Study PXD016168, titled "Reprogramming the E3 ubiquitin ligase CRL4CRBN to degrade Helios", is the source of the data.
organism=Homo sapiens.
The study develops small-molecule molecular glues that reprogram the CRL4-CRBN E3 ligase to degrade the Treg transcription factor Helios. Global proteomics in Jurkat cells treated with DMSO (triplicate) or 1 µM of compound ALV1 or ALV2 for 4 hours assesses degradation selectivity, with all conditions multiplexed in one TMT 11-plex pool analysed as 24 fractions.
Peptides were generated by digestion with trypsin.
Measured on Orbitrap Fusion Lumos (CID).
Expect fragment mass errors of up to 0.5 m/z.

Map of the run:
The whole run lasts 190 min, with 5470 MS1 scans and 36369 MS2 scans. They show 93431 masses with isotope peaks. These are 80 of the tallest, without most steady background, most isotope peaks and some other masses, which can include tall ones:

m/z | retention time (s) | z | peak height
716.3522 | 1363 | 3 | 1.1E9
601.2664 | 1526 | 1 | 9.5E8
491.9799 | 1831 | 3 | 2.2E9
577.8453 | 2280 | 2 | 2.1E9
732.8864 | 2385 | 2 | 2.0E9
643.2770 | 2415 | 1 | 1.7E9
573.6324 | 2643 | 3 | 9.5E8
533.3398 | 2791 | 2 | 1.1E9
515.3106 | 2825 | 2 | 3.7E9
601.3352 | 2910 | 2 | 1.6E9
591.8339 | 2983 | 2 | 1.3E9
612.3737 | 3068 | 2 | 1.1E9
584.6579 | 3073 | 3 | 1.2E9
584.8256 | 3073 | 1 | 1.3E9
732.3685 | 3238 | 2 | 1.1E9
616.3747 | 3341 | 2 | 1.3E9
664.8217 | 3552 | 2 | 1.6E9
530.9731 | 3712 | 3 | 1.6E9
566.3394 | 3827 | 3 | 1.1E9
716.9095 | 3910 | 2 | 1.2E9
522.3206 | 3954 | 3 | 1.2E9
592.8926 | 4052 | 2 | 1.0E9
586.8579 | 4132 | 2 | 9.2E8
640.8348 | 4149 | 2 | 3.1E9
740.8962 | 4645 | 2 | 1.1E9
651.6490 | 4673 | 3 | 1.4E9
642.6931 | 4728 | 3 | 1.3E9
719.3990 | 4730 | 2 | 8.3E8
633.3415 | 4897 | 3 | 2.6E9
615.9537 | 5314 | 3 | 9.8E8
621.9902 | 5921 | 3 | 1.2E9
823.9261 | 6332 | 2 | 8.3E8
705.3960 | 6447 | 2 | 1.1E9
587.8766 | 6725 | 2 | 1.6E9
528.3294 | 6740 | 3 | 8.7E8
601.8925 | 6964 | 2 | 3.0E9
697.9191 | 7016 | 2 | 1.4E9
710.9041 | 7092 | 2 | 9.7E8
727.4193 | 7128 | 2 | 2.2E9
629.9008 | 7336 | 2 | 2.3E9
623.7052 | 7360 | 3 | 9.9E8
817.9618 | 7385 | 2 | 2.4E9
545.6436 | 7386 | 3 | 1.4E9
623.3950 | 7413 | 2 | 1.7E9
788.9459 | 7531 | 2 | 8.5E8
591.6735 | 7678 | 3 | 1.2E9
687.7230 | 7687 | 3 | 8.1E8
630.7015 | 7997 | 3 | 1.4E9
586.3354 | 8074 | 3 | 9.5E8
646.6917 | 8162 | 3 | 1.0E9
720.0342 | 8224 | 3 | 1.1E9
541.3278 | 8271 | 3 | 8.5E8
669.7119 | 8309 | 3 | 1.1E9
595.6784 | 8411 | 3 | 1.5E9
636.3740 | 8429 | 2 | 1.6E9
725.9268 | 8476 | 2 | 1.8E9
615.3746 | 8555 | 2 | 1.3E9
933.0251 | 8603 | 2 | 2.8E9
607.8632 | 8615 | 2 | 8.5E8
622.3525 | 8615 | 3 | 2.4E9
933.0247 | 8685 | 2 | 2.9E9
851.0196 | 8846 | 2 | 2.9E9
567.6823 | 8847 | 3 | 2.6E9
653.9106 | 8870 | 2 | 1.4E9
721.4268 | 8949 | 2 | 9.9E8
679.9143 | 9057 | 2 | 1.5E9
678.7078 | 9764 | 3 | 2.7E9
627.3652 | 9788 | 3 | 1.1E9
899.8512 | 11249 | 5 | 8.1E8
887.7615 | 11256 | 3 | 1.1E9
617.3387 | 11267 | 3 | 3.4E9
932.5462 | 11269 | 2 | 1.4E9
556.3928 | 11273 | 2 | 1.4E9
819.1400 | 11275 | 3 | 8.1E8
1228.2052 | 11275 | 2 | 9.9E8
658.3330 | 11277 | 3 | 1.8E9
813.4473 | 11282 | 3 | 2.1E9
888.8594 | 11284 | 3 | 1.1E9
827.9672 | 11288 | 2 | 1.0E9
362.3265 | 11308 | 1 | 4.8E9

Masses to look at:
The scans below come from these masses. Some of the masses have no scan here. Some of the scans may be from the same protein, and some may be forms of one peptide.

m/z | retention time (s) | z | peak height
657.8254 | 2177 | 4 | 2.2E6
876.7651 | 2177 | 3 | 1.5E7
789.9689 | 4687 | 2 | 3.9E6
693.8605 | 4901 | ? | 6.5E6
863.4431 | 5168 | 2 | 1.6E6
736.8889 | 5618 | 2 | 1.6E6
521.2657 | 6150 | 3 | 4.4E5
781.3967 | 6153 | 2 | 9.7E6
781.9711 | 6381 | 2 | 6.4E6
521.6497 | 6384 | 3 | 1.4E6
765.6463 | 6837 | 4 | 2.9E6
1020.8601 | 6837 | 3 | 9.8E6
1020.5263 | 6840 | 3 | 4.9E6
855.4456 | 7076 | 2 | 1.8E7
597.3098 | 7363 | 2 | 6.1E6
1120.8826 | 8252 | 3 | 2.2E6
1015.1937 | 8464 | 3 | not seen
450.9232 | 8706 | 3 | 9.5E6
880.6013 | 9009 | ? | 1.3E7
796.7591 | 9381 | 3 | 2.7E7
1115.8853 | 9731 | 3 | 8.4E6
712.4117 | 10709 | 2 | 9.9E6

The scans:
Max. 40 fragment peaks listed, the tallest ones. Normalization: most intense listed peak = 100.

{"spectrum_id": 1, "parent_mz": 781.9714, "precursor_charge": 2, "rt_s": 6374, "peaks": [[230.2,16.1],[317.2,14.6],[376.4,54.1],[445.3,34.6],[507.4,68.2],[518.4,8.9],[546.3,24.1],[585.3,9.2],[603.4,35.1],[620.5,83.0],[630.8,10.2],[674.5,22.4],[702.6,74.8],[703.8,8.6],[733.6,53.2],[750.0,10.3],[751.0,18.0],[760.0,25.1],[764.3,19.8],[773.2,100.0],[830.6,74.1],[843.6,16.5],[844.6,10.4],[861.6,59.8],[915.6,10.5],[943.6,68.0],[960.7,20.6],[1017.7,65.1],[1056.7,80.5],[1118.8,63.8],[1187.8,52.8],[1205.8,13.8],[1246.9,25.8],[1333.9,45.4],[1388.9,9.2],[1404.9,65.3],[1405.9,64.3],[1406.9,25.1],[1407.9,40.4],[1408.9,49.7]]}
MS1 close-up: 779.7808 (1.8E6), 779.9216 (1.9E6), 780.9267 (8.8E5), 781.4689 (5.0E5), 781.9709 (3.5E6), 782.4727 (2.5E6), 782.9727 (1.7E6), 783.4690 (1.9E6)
What each peak is: {"317.2": "b1", "376.4": "y1", "445.3": "b2", "507.4": "y2", "518.4": "a3", "546.3": "b3", "585.3": "b4-18", "603.4": "b4", "620.5": "y3", "674.5": "a5", "702.6": "b5", "703.8": "b5 iso1", "733.6": "y4", "773.2": "prec-18(2+)", "830.6": "b6", "843.6": "y5-18", "861.6": "y5", "915.6": "a7", "943.6": "b7", "960.7": "y6", "1017.7": "y7", "1056.7": "b8", "1118.8": "y8", "1187.8": "b9", "1246.9": "y9"}
Match: [TMT6plex]-SQTGVQILMK[TMT6plex]
ID confidence: 0.99
Lower-ranked matches: none in contention

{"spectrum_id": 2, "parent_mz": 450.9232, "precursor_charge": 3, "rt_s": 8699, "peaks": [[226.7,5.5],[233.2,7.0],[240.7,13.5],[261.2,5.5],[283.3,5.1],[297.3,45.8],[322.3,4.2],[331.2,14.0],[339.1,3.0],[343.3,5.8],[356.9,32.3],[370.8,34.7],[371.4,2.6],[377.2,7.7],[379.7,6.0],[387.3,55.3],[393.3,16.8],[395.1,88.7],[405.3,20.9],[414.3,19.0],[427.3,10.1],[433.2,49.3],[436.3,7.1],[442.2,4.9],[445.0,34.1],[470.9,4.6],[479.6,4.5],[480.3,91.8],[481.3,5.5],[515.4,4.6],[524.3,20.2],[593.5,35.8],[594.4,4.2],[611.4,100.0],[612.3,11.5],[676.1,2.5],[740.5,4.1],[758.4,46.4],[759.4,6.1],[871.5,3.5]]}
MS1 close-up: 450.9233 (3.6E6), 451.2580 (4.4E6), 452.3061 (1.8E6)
What each peak is: {"240.7": "b2(2+)", "297.3": "b3(2+)", "322.3": "y2", "331.2": "y8-18(3+) or y8-17(3+)", "343.3": "b1", "370.8": "b4(2+)", "379.7": "y6(2+)", "393.3": "y3", "405.3": "b5-18(2+)", "414.3": "b5(2+)", "427.3": "y7-18(2+)", "436.3": "y7(2+)", "445.0": "prec-18(3+)", "470.9": "b6-18(2+)", "480.3": "b2", "481.3": "b2 iso1", "515.4": "b7(2+)", "524.3": "y4", "593.5": "b3", "611.4": "y5", "612.3": "y5 iso1", "740.5": "b4", "758.4": "y6", "759.4": "y6 iso1", "871.5": "y7"}
Match: [TMT6plex]-IHLFSMAFR
ID confidence: 0.99
Lower-ranked matches: none in contention

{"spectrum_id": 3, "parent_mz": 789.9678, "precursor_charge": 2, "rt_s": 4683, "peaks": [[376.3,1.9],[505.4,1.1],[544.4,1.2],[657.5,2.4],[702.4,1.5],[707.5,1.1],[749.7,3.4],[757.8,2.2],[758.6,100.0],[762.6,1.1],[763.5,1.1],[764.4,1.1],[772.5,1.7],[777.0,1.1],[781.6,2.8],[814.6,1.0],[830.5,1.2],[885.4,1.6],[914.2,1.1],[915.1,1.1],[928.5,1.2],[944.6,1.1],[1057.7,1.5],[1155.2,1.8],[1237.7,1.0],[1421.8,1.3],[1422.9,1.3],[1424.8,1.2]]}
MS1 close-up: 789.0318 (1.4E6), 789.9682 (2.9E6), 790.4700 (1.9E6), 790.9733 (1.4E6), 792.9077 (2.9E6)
What each peak is: {"749.7": "y4"}
Match: [TMT6plex]-SQTGVQILM[Oxidation]K[TMT6plex]
ID confidence: 0.90
Lower-ranked matches: none in contention

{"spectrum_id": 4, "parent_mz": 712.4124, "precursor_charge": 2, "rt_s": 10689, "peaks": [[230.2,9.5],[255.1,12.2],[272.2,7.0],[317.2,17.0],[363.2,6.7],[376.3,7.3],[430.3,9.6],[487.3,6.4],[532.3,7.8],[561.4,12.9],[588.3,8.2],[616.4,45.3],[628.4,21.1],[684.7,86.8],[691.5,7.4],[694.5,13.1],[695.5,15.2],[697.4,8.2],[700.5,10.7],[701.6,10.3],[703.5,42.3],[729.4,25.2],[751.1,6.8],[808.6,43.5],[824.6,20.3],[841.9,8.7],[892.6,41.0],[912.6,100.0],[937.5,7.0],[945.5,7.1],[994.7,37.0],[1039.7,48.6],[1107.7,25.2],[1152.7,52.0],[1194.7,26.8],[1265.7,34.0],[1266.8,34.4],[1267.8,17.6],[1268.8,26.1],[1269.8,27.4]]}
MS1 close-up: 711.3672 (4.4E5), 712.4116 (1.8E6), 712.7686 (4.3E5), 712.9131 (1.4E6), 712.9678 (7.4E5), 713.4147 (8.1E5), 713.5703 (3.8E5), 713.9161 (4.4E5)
What each peak is: {"255.1": "y2-17", "272.2": "y2", "317.2": "b1", "430.3": "b2", "487.3": "b3", "532.3": "y4", "588.3": "a4", "616.4": "b4", "695.5": "y5", "703.5": "prec-18(2+)", "729.4": "b5", "808.6": "y6", "892.6": "b6", "937.5": "y7", "994.7": "y8", "1039.7": "b7", "1107.7": "y9", "1152.7": "b8"}
Match: [TMT6plex]-SLGELYFLPR
ID confidence: 0.99
Lower-ranked matches: none in contention

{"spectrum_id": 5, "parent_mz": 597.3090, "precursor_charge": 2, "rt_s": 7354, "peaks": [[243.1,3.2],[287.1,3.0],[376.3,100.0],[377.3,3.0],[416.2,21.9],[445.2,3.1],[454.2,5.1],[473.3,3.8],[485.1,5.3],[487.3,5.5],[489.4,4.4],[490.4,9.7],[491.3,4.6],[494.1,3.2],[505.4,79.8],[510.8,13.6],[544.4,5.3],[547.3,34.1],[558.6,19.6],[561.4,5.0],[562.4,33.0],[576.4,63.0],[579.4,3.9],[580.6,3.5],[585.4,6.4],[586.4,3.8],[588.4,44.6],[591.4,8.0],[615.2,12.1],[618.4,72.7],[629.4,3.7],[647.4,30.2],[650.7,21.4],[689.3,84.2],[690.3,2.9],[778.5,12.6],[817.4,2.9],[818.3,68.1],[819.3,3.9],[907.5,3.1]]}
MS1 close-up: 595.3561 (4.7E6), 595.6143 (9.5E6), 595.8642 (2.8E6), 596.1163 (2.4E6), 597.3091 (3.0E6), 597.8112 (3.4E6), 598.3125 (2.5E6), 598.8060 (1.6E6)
What each peak is: {"287.1": "b2", "376.3": "y1", "377.3": "y1 iso1", "416.2": "b3", "454.2": "y6(2+)", "487.3": "y2-18", "505.4": "y2", "510.8": "y7(2+)", "547.3": "b4", "576.4": "y3", "588.4": "prec-18(2+)", "618.4": "b5", "629.4": "y4-18", "647.4": "y4", "689.3": "b6", "690.3": "b6 iso1", "778.5": "y5", "818.3": "b7", "819.3": "b7 iso1", "907.5": "y6"}
Match: [Acetyl]-MIEMAAEK[TMT6plex]
ID confidence: 0.99
Lower-ranked matches: none in contention

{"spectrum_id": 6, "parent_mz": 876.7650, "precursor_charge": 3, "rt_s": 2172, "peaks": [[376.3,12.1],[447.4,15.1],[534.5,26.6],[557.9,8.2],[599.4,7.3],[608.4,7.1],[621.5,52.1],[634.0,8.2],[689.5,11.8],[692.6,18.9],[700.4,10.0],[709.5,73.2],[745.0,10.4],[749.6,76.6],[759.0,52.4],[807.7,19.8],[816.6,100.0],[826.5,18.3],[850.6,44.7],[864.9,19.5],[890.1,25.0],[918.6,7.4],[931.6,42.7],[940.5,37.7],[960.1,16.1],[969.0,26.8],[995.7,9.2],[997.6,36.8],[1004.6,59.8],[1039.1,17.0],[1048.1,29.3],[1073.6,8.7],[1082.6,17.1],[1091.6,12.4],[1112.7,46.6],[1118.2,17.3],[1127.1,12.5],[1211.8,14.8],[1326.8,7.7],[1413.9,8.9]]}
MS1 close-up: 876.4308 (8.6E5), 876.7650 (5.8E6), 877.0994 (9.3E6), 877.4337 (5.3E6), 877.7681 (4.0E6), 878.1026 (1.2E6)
What each peak is: {"376.3": "y1", "447.4": "y2", "534.5": "y3", "557.9": "b9(2+)", "599.4": "b10-18(2+)", "608.4": "b10(2+)", "621.5": "y4", "689.5": "b5", "692.6": "y5", "700.4": "b12-18(2+)", "709.5": "b12(2+)", "749.6": "y6", "759.0": "b13(2+)", "807.7": "b14-18(2+)", "816.6": "b14(2+)", "826.5": "b6", "850.6": "y7", "890.1": "b15(2+)", "931.6": "b16-18(2+)", "940.5": "b16(2+)", "960.1": "b17-18(2+)", "969.0": "b17(2+)", "995.7": "b18-18(2+)", "997.6": "y8", "1004.6": "b18(2+)", "1039.1": "b19-18(2+)", "1082.6": "b20-18(2+)", "1091.6": "b20(2+)", "1112.7": "y9", "1118.2": "b21-18(2+)", "1127.1": "b21(2+)", "1211.8": "y10", "1326.8": "y11", "1413.9": "y12"}
Match: [TMT6plex]-TEGTAHSSNTSDVDFTGASSAK[TMT6plex]
ID confidence: 0.99
Lower-ranked matches: none in contention

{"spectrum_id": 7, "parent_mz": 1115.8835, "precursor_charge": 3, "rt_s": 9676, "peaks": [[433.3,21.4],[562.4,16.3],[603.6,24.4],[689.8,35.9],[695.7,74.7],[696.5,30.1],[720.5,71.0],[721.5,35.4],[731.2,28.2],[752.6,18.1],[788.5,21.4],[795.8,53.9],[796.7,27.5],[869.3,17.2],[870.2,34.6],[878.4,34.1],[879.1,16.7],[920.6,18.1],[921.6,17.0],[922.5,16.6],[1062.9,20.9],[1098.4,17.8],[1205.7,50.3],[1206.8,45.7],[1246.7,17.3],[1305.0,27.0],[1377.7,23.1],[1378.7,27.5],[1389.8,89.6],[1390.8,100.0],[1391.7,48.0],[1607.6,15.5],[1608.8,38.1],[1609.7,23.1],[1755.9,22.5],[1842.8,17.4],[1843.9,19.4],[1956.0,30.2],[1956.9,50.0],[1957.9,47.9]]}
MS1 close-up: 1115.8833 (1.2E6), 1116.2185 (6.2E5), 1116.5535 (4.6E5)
What each peak is: {"433.3": "y2", "562.4": "y3", "603.6": "y10(2+)", "695.7": "y12(2+)", "720.5": "y5", "721.5": "y5 iso1", "752.6": "y13(2+)", "788.5": "b5", "795.8": "y14(2+)", "869.3": "y15(2+) or b13-18(2+)", "878.4": "b13(2+)", "920.6": "y7", "1205.7": "y10", "1206.8": "y10 iso1", "1246.7": "b9", "1377.7": "b10", "1389.8": "y12", "1956.0": "b15"}
Match: [TMT6plex]-LWTSASDQQMTEFSNPSPSTSISAEGK[TMT6plex] via the M+1 peak
ID confidence: 0.85
Lower-ranked matches: none in contention

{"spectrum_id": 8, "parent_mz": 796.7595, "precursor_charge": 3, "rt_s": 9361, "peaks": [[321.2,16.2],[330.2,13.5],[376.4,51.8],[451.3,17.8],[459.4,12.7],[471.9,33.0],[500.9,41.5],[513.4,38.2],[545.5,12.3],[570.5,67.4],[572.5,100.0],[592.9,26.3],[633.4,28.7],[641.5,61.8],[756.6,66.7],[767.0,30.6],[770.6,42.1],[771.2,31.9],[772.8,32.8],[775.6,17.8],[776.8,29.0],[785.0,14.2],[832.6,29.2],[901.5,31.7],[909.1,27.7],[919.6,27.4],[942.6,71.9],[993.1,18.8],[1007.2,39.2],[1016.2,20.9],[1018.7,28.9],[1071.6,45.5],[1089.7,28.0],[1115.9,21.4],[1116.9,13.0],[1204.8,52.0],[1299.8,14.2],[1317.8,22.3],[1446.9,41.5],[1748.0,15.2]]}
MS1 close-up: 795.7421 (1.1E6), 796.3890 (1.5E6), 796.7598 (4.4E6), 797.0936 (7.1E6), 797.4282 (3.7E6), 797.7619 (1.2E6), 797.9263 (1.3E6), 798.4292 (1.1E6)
What each peak is: {"321.2": "y4(2+)", "330.2": "a1", "376.4": "y1", "459.4": "b2", "471.9": "y6(2+)", "513.4": "y2", "545.5": "b8(2+)", "570.5": "y3", "572.5": "b3", "592.9": "y8(2+)", "641.5": "y4", "756.6": "y5", "832.6": "b5", "909.1": "y14(2+)", "919.6": "b6", "942.6": "y6", "1007.2": "b16(2+)", "1016.2": "y16(2+)", "1018.7": "b7", "1071.6": "y7", "1089.7": "b8", "1204.8": "b9", "1299.8": "y9", "1317.8": "b10", "1446.9": "b11", "1748.0": "b13"}
Match: [TMT6plex]-QTLPYSVADLEWDAGHK[TMT6plex]
ID confidence: 0.99
Lower-ranked matches: none in contention

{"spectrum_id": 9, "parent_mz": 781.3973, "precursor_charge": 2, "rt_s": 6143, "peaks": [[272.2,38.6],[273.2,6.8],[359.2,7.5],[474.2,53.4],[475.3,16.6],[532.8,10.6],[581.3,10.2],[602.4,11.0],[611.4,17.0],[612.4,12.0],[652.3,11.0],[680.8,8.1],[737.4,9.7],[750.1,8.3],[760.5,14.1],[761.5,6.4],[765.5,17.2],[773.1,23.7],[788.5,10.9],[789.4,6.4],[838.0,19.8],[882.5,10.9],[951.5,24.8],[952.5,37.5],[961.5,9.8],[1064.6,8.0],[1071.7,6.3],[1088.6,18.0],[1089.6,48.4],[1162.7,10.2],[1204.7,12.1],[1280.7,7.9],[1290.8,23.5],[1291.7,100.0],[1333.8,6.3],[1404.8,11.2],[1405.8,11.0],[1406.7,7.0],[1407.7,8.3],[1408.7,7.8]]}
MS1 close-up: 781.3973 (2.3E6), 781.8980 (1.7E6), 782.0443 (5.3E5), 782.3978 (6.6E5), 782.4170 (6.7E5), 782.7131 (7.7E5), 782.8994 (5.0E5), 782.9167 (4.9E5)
What each peak is: {"272.2": "y2", "359.2": "b1", "474.2": "b2", "475.3": "b2 iso1", "602.4": "b3", "611.4": "y5", "760.5": "a4", "788.5": "b4", "789.4": "b4 iso1", "951.5": "b5", "1071.7": "y8-17", "1088.6": "y8", "1290.8": "b8"}
Match: [TMT6plex]-EDQWYPLEPR
ID confidence: 0.99
Lower-ranked matches: none in contention

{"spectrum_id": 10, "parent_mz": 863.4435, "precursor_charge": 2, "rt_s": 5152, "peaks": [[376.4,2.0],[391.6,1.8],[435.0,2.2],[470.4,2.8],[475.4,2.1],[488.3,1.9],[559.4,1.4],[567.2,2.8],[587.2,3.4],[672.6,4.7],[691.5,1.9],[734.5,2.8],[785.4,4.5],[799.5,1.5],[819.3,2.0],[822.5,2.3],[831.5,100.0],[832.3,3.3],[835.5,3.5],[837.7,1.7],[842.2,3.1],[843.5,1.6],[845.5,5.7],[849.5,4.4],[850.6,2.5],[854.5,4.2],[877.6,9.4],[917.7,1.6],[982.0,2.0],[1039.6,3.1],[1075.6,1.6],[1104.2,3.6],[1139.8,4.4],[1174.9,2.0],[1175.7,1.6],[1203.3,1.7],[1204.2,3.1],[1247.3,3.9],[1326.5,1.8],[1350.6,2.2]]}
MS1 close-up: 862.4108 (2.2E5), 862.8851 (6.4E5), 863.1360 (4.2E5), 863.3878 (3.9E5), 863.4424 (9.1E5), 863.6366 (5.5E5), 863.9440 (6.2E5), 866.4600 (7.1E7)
What each peak is: {"376.4": "y1", "470.4": "b2-18", "475.4": "y2", "488.3": "b2", "559.4": "a3", "691.5": "y4", "734.5": "b4", "831.5": "b5-18", "849.5": "b5", "850.6": "b5 iso1", "854.5": "prec-18(2+)", "877.6": "y5", "1350.6": "b9"}
Match: [TMT6plex]-EEVM[Oxidation]DWSEVK[TMT6plex]
ID confidence: 0.99
Lower-ranked matches: none in contention

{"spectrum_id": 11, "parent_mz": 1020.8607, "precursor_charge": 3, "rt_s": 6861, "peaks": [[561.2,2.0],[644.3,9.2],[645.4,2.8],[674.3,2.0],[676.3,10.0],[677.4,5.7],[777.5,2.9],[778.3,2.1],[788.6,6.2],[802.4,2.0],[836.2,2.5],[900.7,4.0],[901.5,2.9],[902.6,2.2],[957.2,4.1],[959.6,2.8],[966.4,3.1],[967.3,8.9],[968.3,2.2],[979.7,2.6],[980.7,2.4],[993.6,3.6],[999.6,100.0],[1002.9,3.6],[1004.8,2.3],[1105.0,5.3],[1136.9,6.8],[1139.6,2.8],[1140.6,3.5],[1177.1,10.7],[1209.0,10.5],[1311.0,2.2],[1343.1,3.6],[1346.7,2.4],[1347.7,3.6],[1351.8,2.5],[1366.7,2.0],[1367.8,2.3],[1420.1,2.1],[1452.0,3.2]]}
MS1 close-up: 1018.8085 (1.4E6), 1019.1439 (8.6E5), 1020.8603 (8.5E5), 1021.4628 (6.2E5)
What each peak is: {"644.3": "b4", "645.4": "b4 iso1", "676.3": "y16-18(3+)", "788.6": "y5", "836.2": "b14(2+)", "900.7": "b15(2+)", "957.2": "b16(2+)", "959.6": "b7", "999.6": "b8-17", "1136.9": "b19(2+)", "1209.0": "y20(2+)"}
Match: [TMT6plex]-EIGDGEEGSGQRPEEIPM[Oxidation]DLTVVK[TMT6plex] via the M+1 peak
ID confidence: 0.55
Lower-ranked matches: [TMT6plex]-EIGDGEEGSGQ[Deamidated]RPEEIPM[Oxidation]DLTVVK[TMT6plex], 0.05
A deamidated peptide is hard to tell from a heavier isotope of the unmodified one.

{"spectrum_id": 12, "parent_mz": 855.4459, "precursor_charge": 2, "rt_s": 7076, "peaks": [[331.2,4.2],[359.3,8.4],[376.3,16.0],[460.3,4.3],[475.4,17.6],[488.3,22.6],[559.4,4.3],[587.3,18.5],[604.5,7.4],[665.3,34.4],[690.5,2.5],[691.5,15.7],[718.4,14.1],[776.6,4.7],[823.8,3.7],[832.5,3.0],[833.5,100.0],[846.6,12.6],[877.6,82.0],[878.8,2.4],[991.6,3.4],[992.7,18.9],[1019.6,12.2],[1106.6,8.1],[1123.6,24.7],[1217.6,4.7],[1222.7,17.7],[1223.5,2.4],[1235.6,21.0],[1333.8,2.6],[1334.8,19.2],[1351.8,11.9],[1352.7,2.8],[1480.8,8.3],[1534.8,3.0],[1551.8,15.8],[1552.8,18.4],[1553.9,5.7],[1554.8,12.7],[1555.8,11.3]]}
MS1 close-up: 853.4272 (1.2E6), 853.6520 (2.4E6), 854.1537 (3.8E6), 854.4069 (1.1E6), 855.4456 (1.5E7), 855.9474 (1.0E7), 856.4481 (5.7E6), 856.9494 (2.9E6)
Relative to scan 10, this peptide measures about 16.00 Da lighter. Recurring here: that scan's b2, y1, y2, y4 and y5. Moved by the same mass: scan 10's b4 to 718.4, b5 to 833.5.
What each peak is: {"331.2": "a1", "359.3": "b1", "376.3": "y1", "460.3": "a2", "475.4": "y2", "488.3": "b2", "559.4": "a3", "587.3": "b3", "604.5": "y3", "690.5": "a4", "691.5": "y4", "718.4": "b4", "833.5": "b5", "846.6": "prec-18(2+)", "877.6": "y5", "878.8": "y5 iso1", "991.6": "a6", "992.7": "y6", "1019.6": "b6", "1106.6": "b7", "1123.6": "y7", "1217.6": "b8-18", "1222.7": "y8", "1235.6": "b8", "1333.8": "y9-18", "1334.8": "b9 or y9-17", "1351.8": "y9", "1352.7": "y9 iso1"}
Match: [TMT6plex]-EEVMDWSEVK[TMT6plex]
ID confidence: 0.99
Lower-ranked matches: none in contention

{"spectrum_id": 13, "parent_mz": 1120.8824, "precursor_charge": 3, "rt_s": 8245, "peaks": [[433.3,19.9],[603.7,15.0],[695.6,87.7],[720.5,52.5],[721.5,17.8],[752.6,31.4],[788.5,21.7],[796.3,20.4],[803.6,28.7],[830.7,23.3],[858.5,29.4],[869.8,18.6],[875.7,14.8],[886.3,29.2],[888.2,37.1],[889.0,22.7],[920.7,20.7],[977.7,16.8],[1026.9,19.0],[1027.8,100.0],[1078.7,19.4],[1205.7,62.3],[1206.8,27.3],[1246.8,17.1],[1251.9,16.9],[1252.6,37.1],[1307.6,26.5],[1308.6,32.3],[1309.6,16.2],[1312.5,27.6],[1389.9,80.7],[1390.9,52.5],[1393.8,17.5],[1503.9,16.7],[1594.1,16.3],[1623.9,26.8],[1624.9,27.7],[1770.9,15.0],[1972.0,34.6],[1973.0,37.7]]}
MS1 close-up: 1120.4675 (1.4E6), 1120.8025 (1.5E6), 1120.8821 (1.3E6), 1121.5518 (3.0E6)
What each peak is: {"433.3": "y2", "603.7": "y10(2+)", "695.6": "y12(2+)", "720.5": "y5", "721.5": "y5 iso1", "752.6": "y13(2+)", "788.5": "b5", "796.3": "y14(2+)", "869.8": "y15(2+)", "875.7": "b6", "886.3": "b13(2+)", "920.7": "y7 or b14-18(2+)", "977.7": "b15-18(2+)", "1078.7": "b17(2+)", "1205.7": "y10", "1206.8": "y10 iso1", "1246.8": "b9", "1389.9": "y12", "1390.9": "y12 iso1", "1393.8": "b10", "1503.9": "y13", "1623.9": "b12", "1624.9": "b12 iso1", "1770.9": "b13", "1972.0": "b15", "1973.0": "b15 iso1"}
Match: [TMT6plex]-LWTSASDQQM[Oxidation]TEFSNPSPSTSISAEGK[TMT6plex]
ID confidence: 0.90
Lower-ranked matches: none in contention

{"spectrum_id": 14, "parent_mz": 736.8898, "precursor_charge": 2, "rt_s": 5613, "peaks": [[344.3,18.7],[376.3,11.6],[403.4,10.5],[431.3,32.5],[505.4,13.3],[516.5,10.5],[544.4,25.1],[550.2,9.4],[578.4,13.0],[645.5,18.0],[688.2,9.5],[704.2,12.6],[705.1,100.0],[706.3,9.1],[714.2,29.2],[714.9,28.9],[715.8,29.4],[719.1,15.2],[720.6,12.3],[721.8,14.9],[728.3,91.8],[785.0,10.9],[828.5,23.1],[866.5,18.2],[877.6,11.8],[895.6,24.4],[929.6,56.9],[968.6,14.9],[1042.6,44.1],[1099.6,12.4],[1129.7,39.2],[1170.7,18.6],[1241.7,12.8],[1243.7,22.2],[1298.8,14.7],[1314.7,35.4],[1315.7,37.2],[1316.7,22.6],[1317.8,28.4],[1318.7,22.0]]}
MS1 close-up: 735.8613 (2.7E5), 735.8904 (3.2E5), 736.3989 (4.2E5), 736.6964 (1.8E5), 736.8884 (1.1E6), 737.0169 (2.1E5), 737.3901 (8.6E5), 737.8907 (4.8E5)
What each peak is: {"344.3": "b1", "403.4": "a2", "431.3": "y5 or b2", "516.5": "a3", "544.4": "b3", "578.4": "y6", "645.5": "b4", "728.3": "prec-18(2+)", "828.5": "y8", "877.6": "b6-18", "895.6": "b6", "929.6": "y9", "1042.6": "y10", "1099.6": "b8", "1129.7": "y11", "1170.7": "b9", "1241.7": "b10", "1298.8": "b11"}
Match: [TMT6plex]-NSITSYFGAAGR
ID confidence: 0.99
Lower-ranked matches: none in contention

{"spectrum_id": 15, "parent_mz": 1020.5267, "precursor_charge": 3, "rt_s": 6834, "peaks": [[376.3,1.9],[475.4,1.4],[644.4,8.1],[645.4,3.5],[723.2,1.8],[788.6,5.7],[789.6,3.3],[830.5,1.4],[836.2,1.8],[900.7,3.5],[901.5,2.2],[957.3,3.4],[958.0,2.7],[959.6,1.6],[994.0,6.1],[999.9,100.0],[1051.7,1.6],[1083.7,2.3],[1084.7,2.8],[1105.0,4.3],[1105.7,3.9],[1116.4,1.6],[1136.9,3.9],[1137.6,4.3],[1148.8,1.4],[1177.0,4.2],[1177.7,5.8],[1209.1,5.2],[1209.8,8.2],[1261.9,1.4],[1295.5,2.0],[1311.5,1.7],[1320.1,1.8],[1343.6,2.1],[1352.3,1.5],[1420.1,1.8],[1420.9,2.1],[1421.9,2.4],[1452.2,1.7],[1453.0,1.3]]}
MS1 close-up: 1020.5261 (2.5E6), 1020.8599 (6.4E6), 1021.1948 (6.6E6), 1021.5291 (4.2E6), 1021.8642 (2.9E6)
What each peak is: {"644.4": "b4", "645.4": "b4 iso1", "788.6": "y5", "789.6": "y5 iso1", "900.7": "b15(2+)", "957.3": "b16(2+)", "1136.9": "b19(2+)", "1209.1": "y20(2+)"}
Match: [TMT6plex]-EIGDGEEGSGQRPEEIPM[Oxidation]DLTVVK[TMT6plex]
ID confidence: 0.90
Lower-ranked matches: none in contention

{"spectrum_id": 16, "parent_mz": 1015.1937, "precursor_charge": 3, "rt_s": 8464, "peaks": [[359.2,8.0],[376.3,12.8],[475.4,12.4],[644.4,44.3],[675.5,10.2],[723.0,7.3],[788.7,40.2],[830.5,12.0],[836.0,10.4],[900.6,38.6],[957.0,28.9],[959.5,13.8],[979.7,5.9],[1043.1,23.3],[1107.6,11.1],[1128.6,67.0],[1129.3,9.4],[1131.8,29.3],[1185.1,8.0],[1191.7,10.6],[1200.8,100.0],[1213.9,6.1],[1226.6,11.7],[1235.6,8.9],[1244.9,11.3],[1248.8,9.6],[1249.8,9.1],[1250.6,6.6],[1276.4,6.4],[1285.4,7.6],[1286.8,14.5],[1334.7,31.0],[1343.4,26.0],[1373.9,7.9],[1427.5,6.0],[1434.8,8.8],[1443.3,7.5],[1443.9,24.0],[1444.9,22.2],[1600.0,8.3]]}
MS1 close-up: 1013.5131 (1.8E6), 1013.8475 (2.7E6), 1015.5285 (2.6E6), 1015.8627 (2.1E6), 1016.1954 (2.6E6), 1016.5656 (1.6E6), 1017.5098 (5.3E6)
Compared with scan 15, this peptide measures about 16.00 Da lighter. The peaks in common include scan 15's b4, b15(2+), b16(2+) and y5. Moved by the same mass, divided by the ion's charge: scan 15's b19(2+) to 1128.6, y20(2+) to 1200.8.
What each peak is: {"359.2": "b1", "376.3": "y1", "475.4": "y2", "644.4": "b4", "675.5": "y4", "723.0": "b12(2+)", "788.7": "y5", "830.5": "b6", "836.0": "b14(2+)", "900.6": "b15(2+)", "957.0": "b16(2+)", "959.5": "b7", "1043.1": "y17(2+)", "1107.6": "y18(2+)", "1128.6": "b19(2+)", "1131.8": "y8", "1185.1": "b20(2+)", "1191.7": "y20-18(2+)", "1200.8": "y20(2+)", "1226.6": "b21-18(2+)", "1235.6": "b21(2+)", "1244.9": "y9", "1276.4": "b22-18(2+)", "1285.4": "b22(2+)", "1286.8": "y22(2+)", "1334.7": "b23(2+)", "1343.4": "y23(2+)", "1373.9": "y10", "1600.0": "y12"}
Match: [TMT6plex]-EIGDGEEGSGQRPEEIPMDLTVVK[TMT6plex]
ID confidence: 0.99
Lower-ranked matches: none in contention

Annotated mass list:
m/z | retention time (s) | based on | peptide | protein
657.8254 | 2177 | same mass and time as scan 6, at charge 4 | [TMT6plex]-TEGTAHSSNTSDVDFTGASSAK[TMT6plex] | MTF2
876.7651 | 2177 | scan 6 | [TMT6plex]-TEGTAHSSNTSDVDFTGASSAK[TMT6plex] | MTF2
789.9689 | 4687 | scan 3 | [TMT6plex]-SQTGVQILM[Oxidation]K[TMT6plex] | ZNHIT6
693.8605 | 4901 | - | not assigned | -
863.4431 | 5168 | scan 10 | [TMT6plex]-EEVM[Oxidation]DWSEVK[TMT6plex] | ZNHIT6
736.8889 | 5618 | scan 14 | [TMT6plex]-NSITSYFGAAGR | MTF2
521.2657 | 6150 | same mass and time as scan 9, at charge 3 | [TMT6plex]-EDQWYPLEPR | UNC13D
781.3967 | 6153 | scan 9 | [TMT6plex]-EDQWYPLEPR | UNC13D
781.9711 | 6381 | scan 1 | [TMT6plex]-SQTGVQILMK[TMT6plex] | ZNHIT6
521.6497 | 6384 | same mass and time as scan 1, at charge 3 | [TMT6plex]-SQTGVQILMK[TMT6plex] | ZNHIT6
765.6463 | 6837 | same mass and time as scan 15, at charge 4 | [TMT6plex]-EIGDGEEGSGQRPEEIPM[Oxidation]DLTVVK[TMT6plex] | ZNHIT6
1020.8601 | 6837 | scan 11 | [TMT6plex]-EIGDGEEGSGQRPEEIPM[Oxidation]DLTVVK[TMT6plex] via the M+1 peak (uncertain) | ZNHIT6, if the peptide is right
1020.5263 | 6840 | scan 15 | [TMT6plex]-EIGDGEEGSGQRPEEIPM[Oxidation]DLTVVK[TMT6plex] | ZNHIT6
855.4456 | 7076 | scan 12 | [TMT6plex]-EEVMDWSEVK[TMT6plex] | ZNHIT6
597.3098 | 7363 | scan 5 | [Acetyl]-MIEMAAEK[TMT6plex] | MEPCE
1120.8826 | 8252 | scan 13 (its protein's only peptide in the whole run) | [TMT6plex]-LWTSASDQQM[Oxidation]TEFSNPSPSTSISAEGK[TMT6plex] | NDC1 (rests on one peptide)
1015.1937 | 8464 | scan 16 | [TMT6plex]-EIGDGEEGSGQRPEEIPMDLTVVK[TMT6plex] | ZNHIT6
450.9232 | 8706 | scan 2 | [TMT6plex]-IHLFSMAFR | UNC13D
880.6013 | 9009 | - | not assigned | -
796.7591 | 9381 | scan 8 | [TMT6plex]-QTLPYSVADLEWDAGHK[TMT6plex] | MTF2
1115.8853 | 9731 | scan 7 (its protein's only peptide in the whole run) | [TMT6plex]-LWTSASDQQMTEFSNPSPSTSISAEGK[TMT6plex] via the M+1 peak | NDC1 (rests on one peptide)
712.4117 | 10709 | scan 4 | [TMT6plex]-SLGELYFLPR | MARS2

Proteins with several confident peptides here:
- Scans 1, 3, 10, 12, 15 and 16: 3 peptides of Box C/D snoRNA protein 1 (ZNHIT6, Q9NWK9). These scans cover residues 56-79, 144-153 and 397-406 of its 470 residues. Scan 11 may belong here too.
- Scans 2 and 9: 2 peptides of Protein unc-13 homolog D (UNC13D, Q70J99). These scans cover residues 257-266 and 519-527 of its 1090 residues.
- Scans 6, 8 and 14: 3 peptides of Metal-response element-binding transcription factor 2 (MTF2, Q9Y483). These scans cover residues 180-196, 442-463 and 550-561 of its 593 residues.